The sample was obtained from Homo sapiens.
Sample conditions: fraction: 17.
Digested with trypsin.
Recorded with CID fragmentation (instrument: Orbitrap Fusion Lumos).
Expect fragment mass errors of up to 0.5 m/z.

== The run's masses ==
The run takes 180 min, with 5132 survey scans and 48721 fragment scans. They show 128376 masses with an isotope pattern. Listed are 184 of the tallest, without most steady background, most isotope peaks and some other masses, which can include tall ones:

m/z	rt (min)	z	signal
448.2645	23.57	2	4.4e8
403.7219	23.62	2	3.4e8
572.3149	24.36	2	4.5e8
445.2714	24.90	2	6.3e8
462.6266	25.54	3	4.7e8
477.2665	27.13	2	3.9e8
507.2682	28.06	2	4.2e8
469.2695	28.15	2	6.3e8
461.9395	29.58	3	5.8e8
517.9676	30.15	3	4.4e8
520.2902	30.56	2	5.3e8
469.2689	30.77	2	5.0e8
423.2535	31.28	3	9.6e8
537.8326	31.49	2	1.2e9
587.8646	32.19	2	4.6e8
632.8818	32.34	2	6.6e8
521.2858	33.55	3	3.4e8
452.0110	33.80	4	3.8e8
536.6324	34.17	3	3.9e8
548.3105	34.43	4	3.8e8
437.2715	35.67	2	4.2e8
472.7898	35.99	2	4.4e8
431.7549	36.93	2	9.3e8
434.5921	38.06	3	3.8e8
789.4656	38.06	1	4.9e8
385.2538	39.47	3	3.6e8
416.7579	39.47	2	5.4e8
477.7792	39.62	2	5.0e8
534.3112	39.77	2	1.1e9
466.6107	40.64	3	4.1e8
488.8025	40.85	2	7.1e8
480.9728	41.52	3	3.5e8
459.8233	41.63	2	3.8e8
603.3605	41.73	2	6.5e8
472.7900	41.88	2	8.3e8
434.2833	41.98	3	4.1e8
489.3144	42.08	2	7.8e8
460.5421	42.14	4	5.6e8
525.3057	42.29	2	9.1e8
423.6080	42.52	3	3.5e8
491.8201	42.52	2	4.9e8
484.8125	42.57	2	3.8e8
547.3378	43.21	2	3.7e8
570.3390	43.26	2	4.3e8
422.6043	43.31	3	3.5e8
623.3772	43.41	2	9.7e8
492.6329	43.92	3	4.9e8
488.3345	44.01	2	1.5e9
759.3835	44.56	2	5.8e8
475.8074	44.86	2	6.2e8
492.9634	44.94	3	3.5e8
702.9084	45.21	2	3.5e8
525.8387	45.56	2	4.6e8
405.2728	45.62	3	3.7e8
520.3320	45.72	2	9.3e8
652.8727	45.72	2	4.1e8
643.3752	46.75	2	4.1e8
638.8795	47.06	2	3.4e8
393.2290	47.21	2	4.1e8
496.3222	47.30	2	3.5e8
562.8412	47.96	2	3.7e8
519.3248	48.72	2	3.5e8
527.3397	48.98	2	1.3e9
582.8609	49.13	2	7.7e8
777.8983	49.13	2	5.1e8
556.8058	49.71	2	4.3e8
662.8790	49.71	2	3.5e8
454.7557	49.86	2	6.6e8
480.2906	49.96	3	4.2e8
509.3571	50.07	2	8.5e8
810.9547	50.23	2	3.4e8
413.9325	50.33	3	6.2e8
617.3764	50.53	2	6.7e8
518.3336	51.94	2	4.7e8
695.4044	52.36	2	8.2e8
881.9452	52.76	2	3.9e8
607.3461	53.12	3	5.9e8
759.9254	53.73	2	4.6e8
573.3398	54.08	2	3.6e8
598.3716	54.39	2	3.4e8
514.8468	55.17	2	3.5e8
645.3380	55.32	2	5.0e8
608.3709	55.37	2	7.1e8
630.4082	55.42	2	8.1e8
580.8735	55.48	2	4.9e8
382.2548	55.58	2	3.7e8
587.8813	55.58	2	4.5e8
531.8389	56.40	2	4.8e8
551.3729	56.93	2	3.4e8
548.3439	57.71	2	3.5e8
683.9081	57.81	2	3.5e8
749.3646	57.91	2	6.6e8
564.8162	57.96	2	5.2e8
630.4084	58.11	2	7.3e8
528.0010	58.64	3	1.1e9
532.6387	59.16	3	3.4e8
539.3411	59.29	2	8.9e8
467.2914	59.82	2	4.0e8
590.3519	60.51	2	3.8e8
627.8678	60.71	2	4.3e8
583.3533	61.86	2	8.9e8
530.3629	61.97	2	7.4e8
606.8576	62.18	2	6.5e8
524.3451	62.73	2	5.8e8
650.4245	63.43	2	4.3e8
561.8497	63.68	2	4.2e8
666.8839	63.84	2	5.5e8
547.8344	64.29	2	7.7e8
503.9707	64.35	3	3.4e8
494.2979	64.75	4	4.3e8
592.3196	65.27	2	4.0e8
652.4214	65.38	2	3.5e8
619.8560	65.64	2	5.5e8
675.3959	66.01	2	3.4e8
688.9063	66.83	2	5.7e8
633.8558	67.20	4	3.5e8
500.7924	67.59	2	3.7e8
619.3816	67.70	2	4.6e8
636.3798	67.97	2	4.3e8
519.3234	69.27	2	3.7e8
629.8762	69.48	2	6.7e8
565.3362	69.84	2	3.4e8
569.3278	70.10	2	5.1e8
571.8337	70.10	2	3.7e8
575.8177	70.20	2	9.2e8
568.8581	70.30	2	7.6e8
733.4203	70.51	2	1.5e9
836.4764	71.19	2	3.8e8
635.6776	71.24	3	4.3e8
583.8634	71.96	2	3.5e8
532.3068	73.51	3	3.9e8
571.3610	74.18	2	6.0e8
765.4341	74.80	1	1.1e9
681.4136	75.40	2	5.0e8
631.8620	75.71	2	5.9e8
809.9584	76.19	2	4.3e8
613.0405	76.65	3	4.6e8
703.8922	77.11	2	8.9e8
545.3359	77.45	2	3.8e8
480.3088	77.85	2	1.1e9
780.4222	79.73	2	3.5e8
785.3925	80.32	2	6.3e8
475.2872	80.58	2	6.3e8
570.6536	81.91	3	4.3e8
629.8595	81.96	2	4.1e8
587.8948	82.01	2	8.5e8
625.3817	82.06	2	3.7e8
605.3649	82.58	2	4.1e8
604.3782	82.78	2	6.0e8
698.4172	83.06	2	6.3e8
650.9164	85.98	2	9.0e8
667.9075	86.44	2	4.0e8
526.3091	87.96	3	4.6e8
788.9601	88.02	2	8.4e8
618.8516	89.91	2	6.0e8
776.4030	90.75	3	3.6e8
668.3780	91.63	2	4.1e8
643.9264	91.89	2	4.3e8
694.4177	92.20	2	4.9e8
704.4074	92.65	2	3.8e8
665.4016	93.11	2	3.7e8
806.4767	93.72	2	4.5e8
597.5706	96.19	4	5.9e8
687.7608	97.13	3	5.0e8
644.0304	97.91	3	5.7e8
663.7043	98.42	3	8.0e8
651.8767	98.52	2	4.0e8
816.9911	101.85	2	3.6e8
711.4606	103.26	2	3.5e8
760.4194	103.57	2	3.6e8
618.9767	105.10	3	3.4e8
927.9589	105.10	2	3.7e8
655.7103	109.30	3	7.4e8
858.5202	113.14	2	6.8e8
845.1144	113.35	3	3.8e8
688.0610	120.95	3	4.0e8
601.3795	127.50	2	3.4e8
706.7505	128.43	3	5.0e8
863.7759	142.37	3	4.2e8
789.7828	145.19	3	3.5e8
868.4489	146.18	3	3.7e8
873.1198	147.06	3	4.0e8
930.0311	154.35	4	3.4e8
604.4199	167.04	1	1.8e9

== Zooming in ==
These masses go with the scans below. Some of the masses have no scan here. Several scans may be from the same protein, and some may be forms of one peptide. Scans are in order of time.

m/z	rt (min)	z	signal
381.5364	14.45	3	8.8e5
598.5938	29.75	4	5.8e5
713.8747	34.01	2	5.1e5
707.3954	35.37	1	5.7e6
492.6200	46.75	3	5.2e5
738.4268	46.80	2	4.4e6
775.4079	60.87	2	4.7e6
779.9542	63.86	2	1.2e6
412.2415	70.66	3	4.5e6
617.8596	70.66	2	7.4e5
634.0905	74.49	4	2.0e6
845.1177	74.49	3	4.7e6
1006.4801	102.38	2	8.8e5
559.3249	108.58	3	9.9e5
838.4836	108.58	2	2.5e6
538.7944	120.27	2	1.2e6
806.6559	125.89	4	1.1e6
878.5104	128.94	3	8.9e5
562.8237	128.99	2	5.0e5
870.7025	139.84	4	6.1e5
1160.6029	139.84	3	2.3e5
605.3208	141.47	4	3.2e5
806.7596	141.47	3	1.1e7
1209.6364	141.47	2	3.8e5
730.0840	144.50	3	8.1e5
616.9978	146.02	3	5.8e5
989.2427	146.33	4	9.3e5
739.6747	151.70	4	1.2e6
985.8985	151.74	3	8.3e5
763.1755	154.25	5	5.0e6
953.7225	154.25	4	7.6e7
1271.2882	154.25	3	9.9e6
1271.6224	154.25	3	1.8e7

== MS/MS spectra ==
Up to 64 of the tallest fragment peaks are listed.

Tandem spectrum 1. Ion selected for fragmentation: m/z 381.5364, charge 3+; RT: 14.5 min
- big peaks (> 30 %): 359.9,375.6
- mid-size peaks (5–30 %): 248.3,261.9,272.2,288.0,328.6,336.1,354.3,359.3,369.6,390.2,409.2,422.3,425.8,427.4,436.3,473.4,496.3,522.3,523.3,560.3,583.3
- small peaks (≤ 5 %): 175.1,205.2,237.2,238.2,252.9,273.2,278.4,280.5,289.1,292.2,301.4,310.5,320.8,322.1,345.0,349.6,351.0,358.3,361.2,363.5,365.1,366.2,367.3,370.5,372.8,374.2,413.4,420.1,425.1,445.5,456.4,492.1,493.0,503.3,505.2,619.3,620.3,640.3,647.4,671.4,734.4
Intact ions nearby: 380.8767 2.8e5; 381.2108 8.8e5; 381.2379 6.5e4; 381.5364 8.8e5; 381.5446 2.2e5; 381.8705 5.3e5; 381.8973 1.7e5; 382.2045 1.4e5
Ion assignments: 175.1 (y1 +R), 272.2 (y2 +P), 409.2 (y3 +H), 496.3 (y4 +S), 583.3 (y5 +S), 292.2 (y5²⁺), 640.3 (y6 +G), 390.2 (b1 +(tmt)-C(cam)), 503.3 (b2 +L), 560.3 (b3 +G), 647.4 (b4 +S), 734.4 (b5 +S), 427.4 (b6-H2O²⁺), 375.6 (p-H2O³⁺)
Shortlist:
- (tmt)-C(cam)LGSSHPR	99%
Source protein: FAST kinase domain-containing protein 2, mitochondrial (FASTKD2, Q9NYY8)

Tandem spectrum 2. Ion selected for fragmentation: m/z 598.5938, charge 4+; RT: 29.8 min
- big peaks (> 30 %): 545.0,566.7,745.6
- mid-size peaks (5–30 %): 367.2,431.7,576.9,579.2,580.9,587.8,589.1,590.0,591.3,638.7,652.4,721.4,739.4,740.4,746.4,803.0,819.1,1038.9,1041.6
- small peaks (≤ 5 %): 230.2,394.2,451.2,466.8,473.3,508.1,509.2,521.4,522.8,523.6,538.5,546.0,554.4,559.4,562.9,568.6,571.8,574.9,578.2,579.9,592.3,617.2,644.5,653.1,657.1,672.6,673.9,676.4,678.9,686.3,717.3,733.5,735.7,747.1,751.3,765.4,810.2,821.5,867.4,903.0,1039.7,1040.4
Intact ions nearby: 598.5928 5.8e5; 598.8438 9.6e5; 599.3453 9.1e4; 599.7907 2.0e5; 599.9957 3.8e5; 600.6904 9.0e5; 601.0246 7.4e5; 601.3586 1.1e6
Ion assignments: 733.5 (y2 +K(tmt)K(tmt)), 545.0 (y5²⁺ +PEE), 673.9 (y7²⁺ +EE), 745.6 (y9²⁺ +GS), 803.0 (y10²⁺ +N), 903.0 (y12²⁺ +AE), 587.8 (b7²⁺), 652.4 (b8²⁺ +E)
Shortlist:
- (tmt)-K(tmt)AENGSEEPEEK(tmt)K(tmt)	99%
Source protein: Pre-mRNA-processing factor 39 (PRPF39, Q86UA1)

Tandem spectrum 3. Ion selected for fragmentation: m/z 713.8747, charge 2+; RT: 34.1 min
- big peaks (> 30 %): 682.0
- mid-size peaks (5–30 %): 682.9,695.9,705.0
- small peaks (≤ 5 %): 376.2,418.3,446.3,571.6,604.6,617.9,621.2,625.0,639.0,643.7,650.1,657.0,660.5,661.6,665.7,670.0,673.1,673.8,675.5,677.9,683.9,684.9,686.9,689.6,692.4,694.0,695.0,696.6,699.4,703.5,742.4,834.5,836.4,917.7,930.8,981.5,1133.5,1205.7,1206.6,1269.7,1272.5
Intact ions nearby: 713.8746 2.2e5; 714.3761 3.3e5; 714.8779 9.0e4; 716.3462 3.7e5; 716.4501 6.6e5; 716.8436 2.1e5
Ion assignments: 621.2 (y3 +NMK(tmt)), 705.0 (p-H2O²⁺)
Shortlist:
- (tmt)-SEM(ox)NVNMK(tmt)	90%
Source protein: Hepatocyte growth factor receptor (MET, P08581)

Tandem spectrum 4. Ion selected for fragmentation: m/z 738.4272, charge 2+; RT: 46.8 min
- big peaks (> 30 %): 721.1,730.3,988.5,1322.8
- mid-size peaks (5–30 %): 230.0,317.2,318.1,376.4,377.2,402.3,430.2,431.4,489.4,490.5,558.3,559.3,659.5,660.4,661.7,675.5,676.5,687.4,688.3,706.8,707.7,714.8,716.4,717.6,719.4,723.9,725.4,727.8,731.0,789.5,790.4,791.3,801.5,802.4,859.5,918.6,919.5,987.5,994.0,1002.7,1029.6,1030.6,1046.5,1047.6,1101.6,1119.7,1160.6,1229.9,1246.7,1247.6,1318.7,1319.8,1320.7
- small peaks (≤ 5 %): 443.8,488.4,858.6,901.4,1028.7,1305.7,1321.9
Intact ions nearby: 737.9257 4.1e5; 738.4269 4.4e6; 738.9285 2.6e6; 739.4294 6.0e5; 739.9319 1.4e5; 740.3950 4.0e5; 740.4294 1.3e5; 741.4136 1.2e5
Ion assignments: 376.4 (y1 +K(tmt)), 489.4 (y2 +L), 675.5 (y4 +GE), 789.5 (y5 +N), 918.6 (y6 +E), 1046.5 (y7 +Q), 317.2 (b1 +(tmt)-S), 430.2 (b2 +I), 558.3 (b3 +Q), 687.4 (b4 +E), 801.5 (b5 +N), 858.6 (b6 +G), 987.5 (b7 +E), 901.4 (y6-NH3), 1028.7 (y7-H2O), 1029.6 (y7-NH3), 402.3 (a2), 659.5 (a4), 730.3 (p-NH3²⁺), 377.2 (y1+i)
Shortlist:
- (tmt)-SIQENGELK(tmt)	99%
Source protein: UDP-glucuronic acid decarboxylase 1 (UXS1, Q8NBZ7)

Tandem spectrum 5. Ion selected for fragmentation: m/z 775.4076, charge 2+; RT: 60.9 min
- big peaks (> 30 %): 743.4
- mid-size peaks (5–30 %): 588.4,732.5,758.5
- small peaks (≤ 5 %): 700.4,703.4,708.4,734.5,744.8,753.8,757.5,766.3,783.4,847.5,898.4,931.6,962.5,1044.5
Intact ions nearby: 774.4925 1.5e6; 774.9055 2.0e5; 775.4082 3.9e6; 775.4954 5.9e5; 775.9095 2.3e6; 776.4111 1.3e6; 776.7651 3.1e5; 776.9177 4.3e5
Ion assignments: 588.4 (y5), 703.4 (y6 +D), 732.5 (b4), 847.5 (b5 +D), 962.5 (b6 +D)
Shortlist:
- (tmt)-M(ox)ELIDDNTVVR	90%
Source protein: Epithelial splicing regulatory protein 1 (ESRP1, Q6NXG1)

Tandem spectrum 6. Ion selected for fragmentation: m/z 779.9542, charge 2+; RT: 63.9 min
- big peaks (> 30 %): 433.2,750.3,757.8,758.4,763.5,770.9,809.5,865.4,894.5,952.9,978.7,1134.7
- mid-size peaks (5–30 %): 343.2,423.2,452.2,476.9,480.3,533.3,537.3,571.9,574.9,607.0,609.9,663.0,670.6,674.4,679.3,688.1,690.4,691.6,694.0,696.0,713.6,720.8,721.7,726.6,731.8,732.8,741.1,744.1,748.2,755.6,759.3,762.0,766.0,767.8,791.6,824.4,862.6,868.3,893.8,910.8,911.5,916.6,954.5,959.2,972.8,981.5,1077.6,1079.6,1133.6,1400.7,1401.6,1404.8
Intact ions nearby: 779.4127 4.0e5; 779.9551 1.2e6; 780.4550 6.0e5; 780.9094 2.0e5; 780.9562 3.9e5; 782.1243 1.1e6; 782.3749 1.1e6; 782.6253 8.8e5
Ion assignments: 750.3 (y4), 865.4 (y5 +D), 433.2 (y5²⁺), 978.7 (y6 +L), 1079.6 (y7 +T), 343.2 (b1 +(tmt)-L), 480.3 (b2 +H), 809.5 (b5 +TLD), 452.2 (a2), 770.9 (p-H2O²⁺)
Shortlist:
- (tmt)-LHTLDTC(cam)LK(tmt)	99%
Source protein: FAST kinase domain-containing protein 2, mitochondrial (FASTKD2, Q9NYY8)

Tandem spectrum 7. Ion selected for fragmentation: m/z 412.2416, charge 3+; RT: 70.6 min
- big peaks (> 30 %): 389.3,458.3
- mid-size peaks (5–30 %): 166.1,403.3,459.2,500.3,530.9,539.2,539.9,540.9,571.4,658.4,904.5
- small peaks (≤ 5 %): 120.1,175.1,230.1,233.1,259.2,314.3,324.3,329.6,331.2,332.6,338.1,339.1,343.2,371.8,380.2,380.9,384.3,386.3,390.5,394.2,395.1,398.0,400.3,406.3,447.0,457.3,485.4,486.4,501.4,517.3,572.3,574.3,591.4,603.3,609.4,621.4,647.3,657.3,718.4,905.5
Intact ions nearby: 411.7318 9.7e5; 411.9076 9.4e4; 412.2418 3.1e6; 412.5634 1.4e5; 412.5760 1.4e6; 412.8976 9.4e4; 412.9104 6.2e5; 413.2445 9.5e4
Ion assignments: 175.1 (y1 +R), 331.2 (y2 +R), 166.1 (y2²⁺), 517.3 (y4 +GE), 332.6 (y5²⁺ +F), 389.3 (y6²⁺ +L), 447.0 (y7²⁺ +D), 458.3 (b2 +(tmt)-LD), 571.4 (b3 +L), 904.5 (b6 +FGE), 530.9 (b7²⁺ +R), 500.3 (y4-NH3), 120.1 (imm(F)), 459.2 (b2+i), 501.4 (y4-NH3+i), 572.3 (b3+i), 905.5 (b6+i)
Shortlist:
- (tmt)-LDLFGERR	99%
Source protein: Mitochondrial intermediate peptidase (MIPEP, Q99797)

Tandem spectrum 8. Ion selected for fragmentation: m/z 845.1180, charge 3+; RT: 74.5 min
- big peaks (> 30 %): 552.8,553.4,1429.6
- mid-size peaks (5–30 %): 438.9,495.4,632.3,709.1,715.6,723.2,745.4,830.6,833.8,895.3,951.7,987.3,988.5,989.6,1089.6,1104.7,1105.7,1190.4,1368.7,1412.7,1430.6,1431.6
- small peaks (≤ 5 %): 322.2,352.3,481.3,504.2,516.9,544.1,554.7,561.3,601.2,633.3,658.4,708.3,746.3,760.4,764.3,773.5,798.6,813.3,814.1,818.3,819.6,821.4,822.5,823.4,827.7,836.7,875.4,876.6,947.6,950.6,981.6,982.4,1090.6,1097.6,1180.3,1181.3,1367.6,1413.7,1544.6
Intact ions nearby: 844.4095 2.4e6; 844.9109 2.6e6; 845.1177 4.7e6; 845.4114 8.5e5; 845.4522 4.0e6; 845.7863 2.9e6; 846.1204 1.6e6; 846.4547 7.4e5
Ion assignments: 561.3 (y5), 632.3 (y6 +A), 745.4 (y7 +I), 988.5 (y9 +NE), 1089.6 (y10 +T), 1429.6 (y13 +PNE), 715.6 (y13²⁺), 1544.6 (y14 +D), 438.9 (b3²⁺ +(tmt)-K(tmt)VW(kyn)), 1104.7 (b5 +LD), 552.8 (b5²⁺), 723.2 (b8²⁺ +PNE), 830.6 (b10²⁺ +TN), 895.3 (b11²⁺ +E), 951.7 (b12²⁺ +I), 1180.3 (b17²⁺), 1412.7 (y13-NH3), 633.3 (y6+i), 1090.6 (y10+i), 1105.7 (b5+i), 1413.7 (y13-NH3+i), 1430.6 (y13+i)
Shortlist:
- (tmt)-K(tmt)VW(kyn)LDPNETNEIANANSR	90%
Source protein: Large ribosomal subunit protein eL19 (RPL19, P84098)

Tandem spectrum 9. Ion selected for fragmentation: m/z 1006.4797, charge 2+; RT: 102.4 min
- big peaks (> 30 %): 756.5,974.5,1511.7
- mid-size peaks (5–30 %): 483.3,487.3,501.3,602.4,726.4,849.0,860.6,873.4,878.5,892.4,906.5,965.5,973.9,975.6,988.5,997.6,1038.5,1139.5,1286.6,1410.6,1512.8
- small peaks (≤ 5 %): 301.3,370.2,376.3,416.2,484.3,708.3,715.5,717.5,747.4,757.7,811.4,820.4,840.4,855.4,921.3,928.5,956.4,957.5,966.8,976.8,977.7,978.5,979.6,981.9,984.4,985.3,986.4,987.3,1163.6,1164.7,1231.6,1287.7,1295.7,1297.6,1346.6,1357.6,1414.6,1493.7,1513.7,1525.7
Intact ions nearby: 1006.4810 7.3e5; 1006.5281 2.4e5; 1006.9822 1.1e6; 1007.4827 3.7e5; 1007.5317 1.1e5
Ion assignments: no ion series assigned
Shortlist: no confident match

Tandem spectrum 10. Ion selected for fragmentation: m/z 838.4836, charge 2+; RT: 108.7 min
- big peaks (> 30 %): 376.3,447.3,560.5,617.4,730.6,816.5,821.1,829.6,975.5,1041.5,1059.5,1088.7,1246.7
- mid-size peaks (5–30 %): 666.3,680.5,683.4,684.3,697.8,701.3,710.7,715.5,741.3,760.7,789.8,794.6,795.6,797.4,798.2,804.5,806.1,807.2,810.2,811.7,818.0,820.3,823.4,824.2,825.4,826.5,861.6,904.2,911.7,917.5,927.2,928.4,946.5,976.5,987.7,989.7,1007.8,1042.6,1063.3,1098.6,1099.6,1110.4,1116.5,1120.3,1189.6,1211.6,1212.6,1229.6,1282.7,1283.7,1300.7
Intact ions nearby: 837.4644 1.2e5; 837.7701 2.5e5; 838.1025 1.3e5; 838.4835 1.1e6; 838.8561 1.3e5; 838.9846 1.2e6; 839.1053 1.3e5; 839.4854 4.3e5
Ion assignments: 376.3 (y1 +K(tmt)), 447.3 (y2 +A), 560.5 (y3 +L), 617.4 (y4 +G), 730.6 (y5 +L), 861.6 (y6 +M), 975.5 (y7 +N), 1088.7 (y8 +L), 1189.6 (y9 +T), 1246.7 (y10 +G), 680.5 (y11²⁺ +I), 701.3 (b7), 946.5 (b9 +NM), 1059.5 (b10 +L), 1116.5 (b11 +G), 1229.6 (b12 +L), 1300.7 (b13 +A), 683.4 (b7-H2O), 684.3 (b7-NH3), 797.4 (b8-H2O), 928.4 (b9-H2O), 1041.5 (b10-H2O), 1098.6 (b11-H2O), 1211.6 (b12-H2O), 1282.7 (b13-H2O), 829.6 (p-H2O²⁺), 976.5 (y7+i), 1042.6 (b10-H2O+i), 1099.6 (b11-H2O+i)
Shortlist:
- TNTIGTLNMLGLAK(tmt)	99%
Source protein: UDP-glucuronic acid decarboxylase 1 (UXS1, Q8NBZ7)

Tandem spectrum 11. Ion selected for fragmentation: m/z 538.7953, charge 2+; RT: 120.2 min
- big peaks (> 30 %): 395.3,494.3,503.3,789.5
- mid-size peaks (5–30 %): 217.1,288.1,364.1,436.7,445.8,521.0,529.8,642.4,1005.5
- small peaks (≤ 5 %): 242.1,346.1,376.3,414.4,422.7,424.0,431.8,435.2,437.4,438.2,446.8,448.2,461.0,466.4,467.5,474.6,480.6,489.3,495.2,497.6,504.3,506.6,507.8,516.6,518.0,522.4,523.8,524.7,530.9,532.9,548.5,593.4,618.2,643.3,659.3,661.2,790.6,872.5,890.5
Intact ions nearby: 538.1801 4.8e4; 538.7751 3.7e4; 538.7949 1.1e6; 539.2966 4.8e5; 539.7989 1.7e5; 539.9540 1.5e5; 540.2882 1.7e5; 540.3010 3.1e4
Ion assignments: no ion series assigned
Shortlist: no confident match

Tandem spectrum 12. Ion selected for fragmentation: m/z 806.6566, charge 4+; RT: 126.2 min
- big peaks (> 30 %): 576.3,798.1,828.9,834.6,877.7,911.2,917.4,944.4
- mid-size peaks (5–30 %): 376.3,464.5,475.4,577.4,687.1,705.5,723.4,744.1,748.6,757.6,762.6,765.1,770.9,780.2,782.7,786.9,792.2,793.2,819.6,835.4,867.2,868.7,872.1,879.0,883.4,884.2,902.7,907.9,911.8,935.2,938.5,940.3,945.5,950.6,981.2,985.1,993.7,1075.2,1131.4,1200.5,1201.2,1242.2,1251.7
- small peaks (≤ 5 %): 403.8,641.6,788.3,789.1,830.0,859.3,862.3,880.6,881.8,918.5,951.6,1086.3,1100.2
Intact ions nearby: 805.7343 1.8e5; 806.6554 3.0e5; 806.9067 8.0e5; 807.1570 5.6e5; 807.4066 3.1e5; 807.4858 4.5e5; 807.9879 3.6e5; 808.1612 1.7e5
Ion assignments: no ion series assigned
Shortlist: unidentified

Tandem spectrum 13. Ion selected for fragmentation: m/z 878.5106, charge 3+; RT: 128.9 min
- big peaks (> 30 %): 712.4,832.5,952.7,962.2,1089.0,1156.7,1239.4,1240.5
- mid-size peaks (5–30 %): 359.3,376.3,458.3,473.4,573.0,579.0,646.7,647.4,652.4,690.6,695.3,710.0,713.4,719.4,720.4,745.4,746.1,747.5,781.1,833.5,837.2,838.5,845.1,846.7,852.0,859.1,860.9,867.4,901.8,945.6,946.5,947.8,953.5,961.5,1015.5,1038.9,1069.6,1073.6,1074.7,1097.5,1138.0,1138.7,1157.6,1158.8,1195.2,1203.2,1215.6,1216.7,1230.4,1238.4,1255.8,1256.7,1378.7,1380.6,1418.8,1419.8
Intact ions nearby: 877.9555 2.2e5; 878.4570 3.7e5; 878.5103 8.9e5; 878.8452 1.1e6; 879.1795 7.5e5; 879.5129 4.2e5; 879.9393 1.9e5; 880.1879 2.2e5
Ion assignments: 359.3 (y3 +LAR), 712.4 (y7), 1069.6 (y8 +K(tmt)), 1156.7 (y9 +S), 579.0 (y9²⁺), 1255.8 (y10 +V), 1418.8 (y11 +Y), 710.0 (y11²⁺), 745.4 (y12²⁺ +A), 781.1 (y13²⁺ +A), 845.1 (y14²⁺ +Q), 901.8 (y15²⁺ +L), 1015.5 (y17²⁺ +NI), 1089.0 (y18²⁺ +F), 458.3 (b2 +(tmt)-EV), 719.4 (b4 +FN), 832.5 (b5 +I), 945.6 (b6 +L), 1073.6 (b7 +Q), 1215.6 (b9 +AA), 1378.7 (b10 +Y), 961.5 (b13²⁺ +VSK(tmt)), 1038.9 (b15²⁺ +PG), 1195.2 (b18²⁺ +AQL), 1230.4 (b19²⁺ +A), 695.3 (y7-NH3), 952.7 (b13-H2O²⁺), 1138.0 (y19²⁺ or b17²⁺), 713.4 (y7+i), 720.4 (b4+i), 833.5 (b5+i), 946.5 (b6+i), 1157.6 (y9+i), 1216.7 (b9+i), 1256.7 (y10+i), 1419.8 (y11+i)
Shortlist:
- (tmt)-EVFNILQAAYVSK(tmt)PGAQLAR	99%
Source protein: Hepatocyte growth factor receptor (MET, P08581)

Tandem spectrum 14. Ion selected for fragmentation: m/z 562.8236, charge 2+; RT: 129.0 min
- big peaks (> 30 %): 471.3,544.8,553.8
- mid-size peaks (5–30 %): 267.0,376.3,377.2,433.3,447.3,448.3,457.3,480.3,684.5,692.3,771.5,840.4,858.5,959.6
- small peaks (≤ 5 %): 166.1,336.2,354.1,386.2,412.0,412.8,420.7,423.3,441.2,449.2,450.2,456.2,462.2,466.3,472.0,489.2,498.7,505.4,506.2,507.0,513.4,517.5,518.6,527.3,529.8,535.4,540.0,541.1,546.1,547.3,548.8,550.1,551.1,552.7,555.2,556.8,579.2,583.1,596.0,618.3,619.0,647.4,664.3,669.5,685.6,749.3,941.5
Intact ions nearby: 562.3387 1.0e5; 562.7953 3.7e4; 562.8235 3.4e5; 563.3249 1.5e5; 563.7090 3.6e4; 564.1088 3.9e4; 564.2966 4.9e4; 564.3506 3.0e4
Ion assignments: 166.1 (y1 +F), 267.0 (y2 +T), 354.1 (y3 +S), 441.2 (y4 +S), 684.5 (b4), 771.5 (b5 +S), 858.5 (b6 +S), 959.6 (b7 +T), 840.4 (b6-H2O), 553.8 (p-H2O²⁺), 685.6 (b4+i)
Shortlist:
- (tmt)-ILDLSSTF	99%
Source protein: Mitochondrial intermediate peptidase (MIPEP, Q99797)

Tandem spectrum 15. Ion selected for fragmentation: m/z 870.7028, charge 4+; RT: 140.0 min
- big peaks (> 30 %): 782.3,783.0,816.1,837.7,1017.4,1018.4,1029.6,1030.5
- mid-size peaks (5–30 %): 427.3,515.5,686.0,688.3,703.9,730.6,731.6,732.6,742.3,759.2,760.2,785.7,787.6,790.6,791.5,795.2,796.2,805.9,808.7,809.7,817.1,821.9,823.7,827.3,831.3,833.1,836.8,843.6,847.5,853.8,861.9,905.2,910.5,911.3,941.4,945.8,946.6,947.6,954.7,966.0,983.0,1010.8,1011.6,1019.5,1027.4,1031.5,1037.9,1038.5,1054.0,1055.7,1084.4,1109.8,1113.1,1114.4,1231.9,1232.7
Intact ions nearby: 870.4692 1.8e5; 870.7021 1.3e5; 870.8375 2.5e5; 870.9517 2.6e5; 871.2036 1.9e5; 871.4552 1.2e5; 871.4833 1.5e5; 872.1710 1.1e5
Ion assignments: 1017.4 (y9), 983.0 (y16²⁺), 742.3 (y18³⁺ +LF), 759.2 (b12²⁺), 910.5 (b15²⁺ +GVF), 1232.7 (b19²⁺), 1011.6 (b8-NH3), 1018.4 (y9+i)
Shortlist:
- (tmt)-QIGASLNDDILFGVFAQSK(tmt)PDSAEPMDR	90%
Source protein: Hepatocyte growth factor receptor (MET, P08581)

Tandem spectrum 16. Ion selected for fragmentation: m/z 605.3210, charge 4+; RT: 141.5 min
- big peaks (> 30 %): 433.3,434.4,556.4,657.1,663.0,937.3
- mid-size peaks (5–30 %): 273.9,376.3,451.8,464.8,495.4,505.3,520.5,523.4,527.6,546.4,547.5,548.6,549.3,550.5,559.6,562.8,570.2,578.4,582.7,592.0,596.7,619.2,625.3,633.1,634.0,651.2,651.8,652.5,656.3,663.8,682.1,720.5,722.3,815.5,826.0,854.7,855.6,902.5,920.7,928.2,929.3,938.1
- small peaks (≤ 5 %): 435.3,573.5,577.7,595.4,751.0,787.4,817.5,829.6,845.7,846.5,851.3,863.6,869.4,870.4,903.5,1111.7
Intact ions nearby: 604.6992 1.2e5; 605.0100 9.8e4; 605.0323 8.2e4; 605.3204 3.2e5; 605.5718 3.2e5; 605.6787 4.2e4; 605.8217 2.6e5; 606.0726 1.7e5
Ion assignments: 376.3 (y1 +K(tmt)), 433.3 (y2 +G), 546.4 (y3 +L), 651.2 (y10²⁺), 527.6 (b3 +(tmt)-LLA), 656.3 (b4 +E), 787.4 (b5 +M), 902.5 (b6 +D), 495.4 (b7²⁺ +S), 633.1 (b9²⁺ +QF), 863.6 (b14²⁺), 937.3 (b15²⁺ +F), 854.7 (b14-H2O²⁺), 928.2 (b15-H2O²⁺), 434.4 (y2+i), 903.5 (b6+i)
Shortlist:
- (tmt)-LLAEMDSQFDSTTGFLGK(tmt)	99%
Source protein: BET1 homolog (BET1, O15155)

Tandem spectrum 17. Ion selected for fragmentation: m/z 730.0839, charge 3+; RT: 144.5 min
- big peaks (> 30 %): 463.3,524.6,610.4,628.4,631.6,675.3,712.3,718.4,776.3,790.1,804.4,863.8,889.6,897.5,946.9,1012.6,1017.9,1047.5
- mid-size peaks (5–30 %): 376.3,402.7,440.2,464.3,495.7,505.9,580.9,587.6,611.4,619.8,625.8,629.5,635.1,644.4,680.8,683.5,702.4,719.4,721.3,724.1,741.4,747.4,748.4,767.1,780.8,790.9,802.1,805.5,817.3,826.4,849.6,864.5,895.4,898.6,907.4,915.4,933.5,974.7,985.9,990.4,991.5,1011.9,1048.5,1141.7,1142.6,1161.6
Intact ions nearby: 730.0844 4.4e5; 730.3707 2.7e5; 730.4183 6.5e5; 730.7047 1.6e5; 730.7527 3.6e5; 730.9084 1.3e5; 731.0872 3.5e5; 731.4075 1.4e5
Ion assignments: 376.3 (y1 +K(tmt)), 463.3 (y2 +S), 610.4 (y3 +F), 747.4 (y4 +H), 804.4 (y5 +G), 402.7 (y5²⁺), 933.5 (y6 +E), 990.4 (y7 +G), 1047.5 (y8 +G), 524.6 (y8²⁺), 580.9 (y9²⁺ +L), 680.8 (y11²⁺ +SL), 895.4 (y15²⁺), 741.4 (b5), 1141.7 (b9), 721.3 (b13²⁺), 790.1 (b14²⁺ +H), 863.8 (b15²⁺ +F), 897.5 (b7-H2O), 505.9 (b8-H2O²⁺), 628.4 (b4 or b11²⁺), 915.4 (b7 or y6-H2O), 464.3 (y2+i), 611.4 (y3+i), 898.6 (b7-H2O+i), 1048.5 (y8+i), 1142.6 (b9+i)
Shortlist:
- (tmt)-VAEVLSSLLGGEGHFSK(tmt)	99%
Source protein: FAST kinase domain-containing protein 2, mitochondrial (FASTKD2, Q9NYY8)

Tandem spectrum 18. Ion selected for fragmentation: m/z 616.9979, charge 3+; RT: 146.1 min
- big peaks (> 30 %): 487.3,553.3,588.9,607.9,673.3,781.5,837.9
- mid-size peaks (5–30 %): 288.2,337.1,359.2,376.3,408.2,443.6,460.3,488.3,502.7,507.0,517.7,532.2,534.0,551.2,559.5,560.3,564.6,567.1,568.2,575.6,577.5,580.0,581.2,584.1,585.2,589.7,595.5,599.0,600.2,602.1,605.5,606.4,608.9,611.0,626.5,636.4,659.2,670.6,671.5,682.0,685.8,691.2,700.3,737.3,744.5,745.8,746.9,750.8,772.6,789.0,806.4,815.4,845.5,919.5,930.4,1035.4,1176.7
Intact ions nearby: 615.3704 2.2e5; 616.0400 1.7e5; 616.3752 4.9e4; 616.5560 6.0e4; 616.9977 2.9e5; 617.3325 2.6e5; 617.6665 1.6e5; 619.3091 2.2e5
Ion assignments: 288.2 (y2 +LR), 359.2 (y3 +A), 487.3 (y4 +Q), 673.3 (y5 +W), 744.5 (y6 +A), 815.4 (y7 +A), 408.2 (y7²⁺), 930.4 (y8 +D), 691.2 (b4), 806.4 (b5 +D), 919.5 (b6 +I), 517.7 (b7²⁺ +D), 553.3 (b8²⁺ +A), 1176.7 (b9 +A), 588.9 (b9²⁺), 682.0 (b10²⁺ +W), 745.8 (b11²⁺ +Q), 781.5 (b12²⁺ +A), 837.9 (b13²⁺ +L), 772.6 (b12-H2O²⁺), 580.0 (y10²⁺ or b9-H2O²⁺), 488.3 (y4+i)
Shortlist:
- (tmt)-NLYADIDAAWQALR	99%
Source protein: Alpha/beta hydrolase domain-containing protein 17A (ABHD17A, Q96GS6) (or a close relative)

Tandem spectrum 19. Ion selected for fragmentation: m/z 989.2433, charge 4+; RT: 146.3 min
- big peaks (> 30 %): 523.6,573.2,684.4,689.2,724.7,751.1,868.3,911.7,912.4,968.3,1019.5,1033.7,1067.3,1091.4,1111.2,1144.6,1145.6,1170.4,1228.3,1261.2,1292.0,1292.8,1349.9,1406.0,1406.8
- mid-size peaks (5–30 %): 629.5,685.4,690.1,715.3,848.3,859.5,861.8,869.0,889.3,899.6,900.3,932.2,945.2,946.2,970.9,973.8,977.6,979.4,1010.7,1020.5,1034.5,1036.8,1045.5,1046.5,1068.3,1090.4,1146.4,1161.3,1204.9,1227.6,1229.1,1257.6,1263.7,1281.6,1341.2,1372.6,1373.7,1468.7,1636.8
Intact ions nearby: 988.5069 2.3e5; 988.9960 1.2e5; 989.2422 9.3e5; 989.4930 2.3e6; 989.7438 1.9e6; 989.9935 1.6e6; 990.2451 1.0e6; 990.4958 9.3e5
Ion assignments: 684.4 (y6), 1019.5 (y9 +GDY), 724.7 (y11²⁺ +AK(tmt)), 911.7 (y15²⁺), 968.3 (y16²⁺ +L), 1033.7 (y17²⁺ +M), 1090.4 (y18²⁺ +I), 1170.4 (y19²⁺ +C(cam)), 1227.6 (y20²⁺ +D), 1292.0 (y22²⁺ +GA), 1406.0 (y24²⁺ +LD), 689.2 (b5), 859.5 (b7 +VA), 1045.5 (b9 +N(deam)A), 1144.6 (b10 +V), 1257.6 (b11 +L), 629.5 (b11²⁺), 1372.6 (b12 +D), 945.2 (b17²⁺), 1010.7 (b18²⁺ +M), 1067.3 (b19²⁺ +L), 1468.7 (b25²⁺), 1020.5 (y9+i), 1046.5 (b9+i), 1145.6 (b10+i), 1373.7 (b12+i)
Shortlist:
- (tmt)-AEGSDVAN(deam)AVLDGADC(cam)IMLSGETAK(tmt)GDYPLEAVR	80%
Source protein: Pyruvate kinase PKM (PKM, P14618), if the peptide is right

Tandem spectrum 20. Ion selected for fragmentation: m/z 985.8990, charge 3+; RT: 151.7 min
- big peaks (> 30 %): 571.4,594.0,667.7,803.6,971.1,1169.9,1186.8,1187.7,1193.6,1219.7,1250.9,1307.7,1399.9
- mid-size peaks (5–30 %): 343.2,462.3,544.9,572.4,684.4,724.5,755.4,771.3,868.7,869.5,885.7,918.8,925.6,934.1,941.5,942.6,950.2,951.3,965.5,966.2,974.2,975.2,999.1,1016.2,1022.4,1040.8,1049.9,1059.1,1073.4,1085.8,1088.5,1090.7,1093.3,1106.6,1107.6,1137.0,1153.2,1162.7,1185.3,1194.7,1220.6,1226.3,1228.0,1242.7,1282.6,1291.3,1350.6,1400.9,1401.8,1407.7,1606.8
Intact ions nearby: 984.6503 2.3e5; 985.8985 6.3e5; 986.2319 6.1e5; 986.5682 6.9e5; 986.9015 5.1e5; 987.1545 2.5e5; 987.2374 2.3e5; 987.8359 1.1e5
Ion assignments: 1186.8 (y6), 594.0 (y6²⁺), 667.7 (y7²⁺ +F), 724.5 (y8²⁺ +N), 803.6 (y10²⁺ +GT), 869.5 (y11²⁺ +M), 925.6 (y12²⁺ +L), 999.1 (y13²⁺ +F), 1049.9 (y14²⁺ +T), 1093.3 (y15²⁺ +S), 1137.0 (y16²⁺ +S), 1193.6 (y17²⁺ +L), 1250.9 (y18²⁺ +D), 343.2 (b1 +(tmt)-I), 571.4 (b3 +LD), 684.4 (b4 +L), 1106.6 (b8), 1219.7 (b9 +L), 1350.6 (b10 +M), 1407.7 (b11 +G), 755.4 (b12²⁺ +T), 885.7 (b14²⁺ +NF), 934.1 (b15²⁺ +P), 1169.9 (b17²⁺ +NK(tmt)), 1226.3 (b18²⁺ +I), 1040.8 (y14-H2O²⁺), 941.5 (b7-H2O), 1088.5 (b8-H2O), 572.4 (b3+i), 942.6 (b7-H2O+i), 1107.6 (b8+i), 1187.7 (y6+i), 1220.6 (b9+i)
Shortlist:
- (tmt)-ILDLSSTFLMGTNFPNK(tmt)IEK(tmt)	99%
Source protein: Mitochondrial intermediate peptidase (MIPEP, Q99797)

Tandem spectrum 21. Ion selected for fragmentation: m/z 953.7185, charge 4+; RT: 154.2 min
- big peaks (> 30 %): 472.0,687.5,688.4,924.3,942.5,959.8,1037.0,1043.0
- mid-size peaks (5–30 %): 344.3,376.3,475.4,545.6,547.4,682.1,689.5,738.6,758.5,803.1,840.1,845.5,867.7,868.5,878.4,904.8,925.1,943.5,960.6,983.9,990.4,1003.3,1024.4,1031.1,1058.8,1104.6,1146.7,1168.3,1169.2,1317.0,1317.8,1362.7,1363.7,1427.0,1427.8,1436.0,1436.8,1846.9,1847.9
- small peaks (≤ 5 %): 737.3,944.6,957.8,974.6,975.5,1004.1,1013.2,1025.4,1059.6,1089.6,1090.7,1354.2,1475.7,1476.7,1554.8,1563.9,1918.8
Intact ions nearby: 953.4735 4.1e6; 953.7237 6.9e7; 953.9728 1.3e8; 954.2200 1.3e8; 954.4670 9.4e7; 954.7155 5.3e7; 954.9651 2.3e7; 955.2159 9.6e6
Ion assignments: 376.3 (y1 +K(tmt)), 475.4 (y2 +V), 687.5 (y4 +PD), 344.3 (y4²⁺), 758.5 (y5 +A), 845.5 (y6 +S), 942.5 (y7 +P), 472.0 (y7²⁺), 1089.6 (y8 +F), 545.6 (y8²⁺), 840.1 (y13²⁺), 904.8 (y14²⁺ +E), 547.4 (b3 +(tmt)-IGF), 975.5 (b7), 1475.7 (b11), 738.6 (b11²⁺), 803.1 (b12²⁺ +E), 867.7 (b13²⁺ +E), 1846.9 (b14 +I), 924.3 (b14²⁺), 959.8 (b15²⁺ +A), 1003.3 (b16²⁺ +S), 1168.3 (b19²⁺ +ENS), 1436.0 (b23²⁺), 974.6 (y16-H2O²⁺), 1031.1 (y17-H2O²⁺), 1362.7 (b10 or y10), 688.4 (y4+i), 943.5 (y7+i), 1476.7 (b11+i), 1847.9 (b14+i)
Shortlist:
- (tmt)-IGFPETTEEELEEIASENSDC(cam)IFPSAPDVK(tmt)	99%
Source protein: Serine-threonine kinase receptor-associated protein (STRAP, Q9Y3F4)

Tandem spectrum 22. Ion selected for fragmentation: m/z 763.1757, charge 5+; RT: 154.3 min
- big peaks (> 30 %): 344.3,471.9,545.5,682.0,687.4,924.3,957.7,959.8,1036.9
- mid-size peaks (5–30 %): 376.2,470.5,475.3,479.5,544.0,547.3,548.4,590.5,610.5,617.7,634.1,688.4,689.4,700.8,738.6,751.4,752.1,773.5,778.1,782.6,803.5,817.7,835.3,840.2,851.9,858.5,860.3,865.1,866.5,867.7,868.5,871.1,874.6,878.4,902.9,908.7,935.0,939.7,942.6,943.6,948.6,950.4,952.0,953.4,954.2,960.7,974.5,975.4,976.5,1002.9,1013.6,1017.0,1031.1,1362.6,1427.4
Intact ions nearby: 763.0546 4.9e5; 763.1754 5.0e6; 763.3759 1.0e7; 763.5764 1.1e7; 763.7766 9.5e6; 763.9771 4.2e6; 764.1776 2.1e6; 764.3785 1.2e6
Same neutral mass as scan 21, at another charge and at about the same time. Shared peaks include scan 21's y1, y2, y4, y4²⁺, y7, y7²⁺, y8²⁺ and y13²⁺.
Ion assignments: 376.2 (y1 +K(tmt)), 475.3 (y2 +V), 590.5 (y3 +D), 687.4 (y4 +P), 344.3 (y4²⁺), 942.6 (y7 +PSA), 471.9 (y7²⁺), 545.5 (y8²⁺ +F), 840.2 (y13²⁺), 547.3 (b3 +(tmt)-IGF), 773.5 (b5 +PE), 874.6 (b6 +T), 1362.6 (b10), 738.6 (b11²⁺ +L), 959.8 (b15²⁺), 1002.9 (b16²⁺ +S), 974.5 (y16-H2O²⁺), 1031.1 (y17-H2O²⁺), 950.4 (b15-H2O²⁺), 682.0 (y10²⁺ or b10²⁺), 548.4 (b3+i), 688.4 (y4+i), 943.6 (y7+i)
Shortlist:
- (tmt)-IGFPETTEEELEEIASENSDC(cam)IFPSAPDVK(tmt)	90%
Source protein: Serine-threonine kinase receptor-associated protein (STRAP, Q9Y3F4)

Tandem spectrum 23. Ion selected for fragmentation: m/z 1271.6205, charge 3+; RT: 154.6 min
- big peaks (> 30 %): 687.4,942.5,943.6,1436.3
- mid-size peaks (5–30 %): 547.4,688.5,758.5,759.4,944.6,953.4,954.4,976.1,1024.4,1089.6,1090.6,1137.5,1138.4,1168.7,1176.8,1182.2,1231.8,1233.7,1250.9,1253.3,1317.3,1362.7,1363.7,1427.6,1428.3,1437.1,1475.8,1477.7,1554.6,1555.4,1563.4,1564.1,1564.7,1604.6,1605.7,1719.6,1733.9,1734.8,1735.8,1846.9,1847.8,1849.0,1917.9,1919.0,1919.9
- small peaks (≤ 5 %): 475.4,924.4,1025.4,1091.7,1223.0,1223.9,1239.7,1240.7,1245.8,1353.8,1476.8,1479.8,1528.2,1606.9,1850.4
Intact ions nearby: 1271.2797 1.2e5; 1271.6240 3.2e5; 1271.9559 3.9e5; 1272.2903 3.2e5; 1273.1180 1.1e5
Ion assignments: 475.4 (y2 +VK(tmt)), 687.4 (y4 +PD), 758.5 (y5 +A), 942.5 (y7 +PS), 1089.6 (y8 +F), 1477.7 (y11 +DC(cam)I), 1564.7 (y12 +S), 547.4 (b3 +(tmt)-IGF), 1233.7 (b9), 1475.8 (b11 +EL), 1604.6 (b12 +E), 1733.9 (b13 +E), 1846.9 (b14 +I), 1917.9 (b15 +A), 1168.7 (b19²⁺), 1436.3 (b23²⁺), 1528.2 (b25²⁺ +PS), 1564.1 (b26²⁺ +A), 1719.6 (b29²⁺ +PDV), 1353.8 (b22-H2O²⁺), 1554.6 (b26-H2O²⁺), 1362.7 (y10 or b10), 688.5 (y4+i), 943.6 (y7+i), 1476.8 (b11+i), 1605.7 (b12+i), 1734.8 (b13+i), 1847.8 (b14+i), 1919.0 (b15+i)
Shortlist:
- (tmt)-IGFPETTEEELEEIASEN(deam)SDC(cam)IFPSAPDVK(tmt)	45%
- (tmt)-IGFPETTEEELEEIASENSDC(cam)IFPSAPDVK(tmt) selected as M+1	10%
Either deamidation, or the instrument picked a heavier isotope.
Source protein: Serine-threonine kinase receptor-associated protein (STRAP, Q9Y3F4), if the peptide is right

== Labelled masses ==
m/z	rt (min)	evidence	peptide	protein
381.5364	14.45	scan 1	(tmt)-C(cam)LGSSHPR	FASTKD2
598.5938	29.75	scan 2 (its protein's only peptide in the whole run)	(tmt)-K(tmt)AENGSEEPEEK(tmt)K(tmt)	PRPF39 (rests on one peptide)
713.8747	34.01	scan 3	(tmt)-SEM(ox)NVNMK(tmt)	MET
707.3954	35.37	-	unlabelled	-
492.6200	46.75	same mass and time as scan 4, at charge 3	(tmt)-SIQENGELK(tmt)	UXS1
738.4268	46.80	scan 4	(tmt)-SIQENGELK(tmt)	UXS1
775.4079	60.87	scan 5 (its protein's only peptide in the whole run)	(tmt)-M(ox)ELIDDNTVVR	ESRP1 (rests on one peptide)
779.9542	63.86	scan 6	(tmt)-LHTLDTC(cam)LK(tmt)	FASTKD2
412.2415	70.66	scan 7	(tmt)-LDLFGERR	MIPEP
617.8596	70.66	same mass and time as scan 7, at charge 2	(tmt)-LDLFGERR	MIPEP
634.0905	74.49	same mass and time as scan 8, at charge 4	(tmt)-K(tmt)VW(kyn)LDPNETNEIANANSR	RPL19
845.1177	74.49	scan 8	(tmt)-K(tmt)VW(kyn)LDPNETNEIANANSR	RPL19
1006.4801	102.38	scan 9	unlabelled	-
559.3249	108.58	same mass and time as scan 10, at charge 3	TNTIGTLNMLGLAK(tmt)	UXS1
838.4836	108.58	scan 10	TNTIGTLNMLGLAK(tmt)	UXS1
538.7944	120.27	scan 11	unlabelled	-
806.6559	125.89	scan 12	unlabelled	-
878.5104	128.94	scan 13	(tmt)-EVFNILQAAYVSK(tmt)PGAQLAR	MET
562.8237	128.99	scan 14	(tmt)-ILDLSSTF	MIPEP
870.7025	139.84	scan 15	(tmt)-QIGASLNDDILFGVFAQSK(tmt)PDSAEPMDR	MET
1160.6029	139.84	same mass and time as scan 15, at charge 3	(tmt)-QIGASLNDDILFGVFAQSK(tmt)PDSAEPMDR	MET
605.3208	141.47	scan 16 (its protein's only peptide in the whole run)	(tmt)-LLAEMDSQFDSTTGFLGK(tmt)	BET1 (rests on one peptide)
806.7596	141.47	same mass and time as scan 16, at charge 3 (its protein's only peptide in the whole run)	(tmt)-LLAEMDSQFDSTTGFLGK(tmt)	BET1 (rests on one peptide)
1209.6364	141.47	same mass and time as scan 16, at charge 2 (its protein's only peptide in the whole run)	(tmt)-LLAEMDSQFDSTTGFLGK(tmt)	BET1 (rests on one peptide)
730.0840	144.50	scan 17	(tmt)-VAEVLSSLLGGEGHFSK(tmt)	FASTKD2
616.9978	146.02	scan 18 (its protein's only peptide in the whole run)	(tmt)-NLYADIDAAWQALR	ABHD17A (or a close relative) (rests on one peptide)
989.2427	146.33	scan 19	(tmt)-AEGSDVAN(deam)AVLDGADC(cam)IMLSGETAK(tmt)GDYPLEAVR (uncertain)	PKM, if the peptide is right
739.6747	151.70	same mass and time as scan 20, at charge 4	(tmt)-ILDLSSTFLMGTNFPNK(tmt)IEK(tmt)	MIPEP
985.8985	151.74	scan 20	(tmt)-ILDLSSTFLMGTNFPNK(tmt)IEK(tmt)	MIPEP
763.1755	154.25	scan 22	(tmt)-IGFPETTEEELEEIASENSDC(cam)IFPSAPDVK(tmt)	STRAP
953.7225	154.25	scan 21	(tmt)-IGFPETTEEELEEIASENSDC(cam)IFPSAPDVK(tmt)	STRAP
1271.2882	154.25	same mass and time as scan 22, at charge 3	(tmt)-IGFPETTEEELEEIASENSDC(cam)IFPSAPDVK(tmt)	STRAP
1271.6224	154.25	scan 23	(tmt)-IGFPETTEEELEEIASEN(deam)SDC(cam)IFPSAPDVK(tmt) (only a guess)	STRAP, if the peptide is right

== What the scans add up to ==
- Scans 1, 6 and 17: 3 peptides of FAST kinase domain-containing protein 2, mitochondrial (FASTKD2, Q9NYY8). These scans cover residues 540-548, 578-594 and 645-652 of its 710 residues.
- Scans 3, 13 and 15: 3 peptides of Hepatocyte growth factor receptor (MET, P08581). These scans cover residues 33-40 and 312-359 of its 1390 residues.
- Scans 4 and 10: 2 peptides of UDP-glucuronic acid decarboxylase 1 (UXS1, Q8NBZ7). These scans cover residues 42-50 and 178-191 of its 420 residues.
- Scans 7, 14 and 20: 3 peptides of Mitochondrial intermediate peptidase (MIPEP, Q99797). These scans cover residues 56-63 and 212-231 of its 713 residues.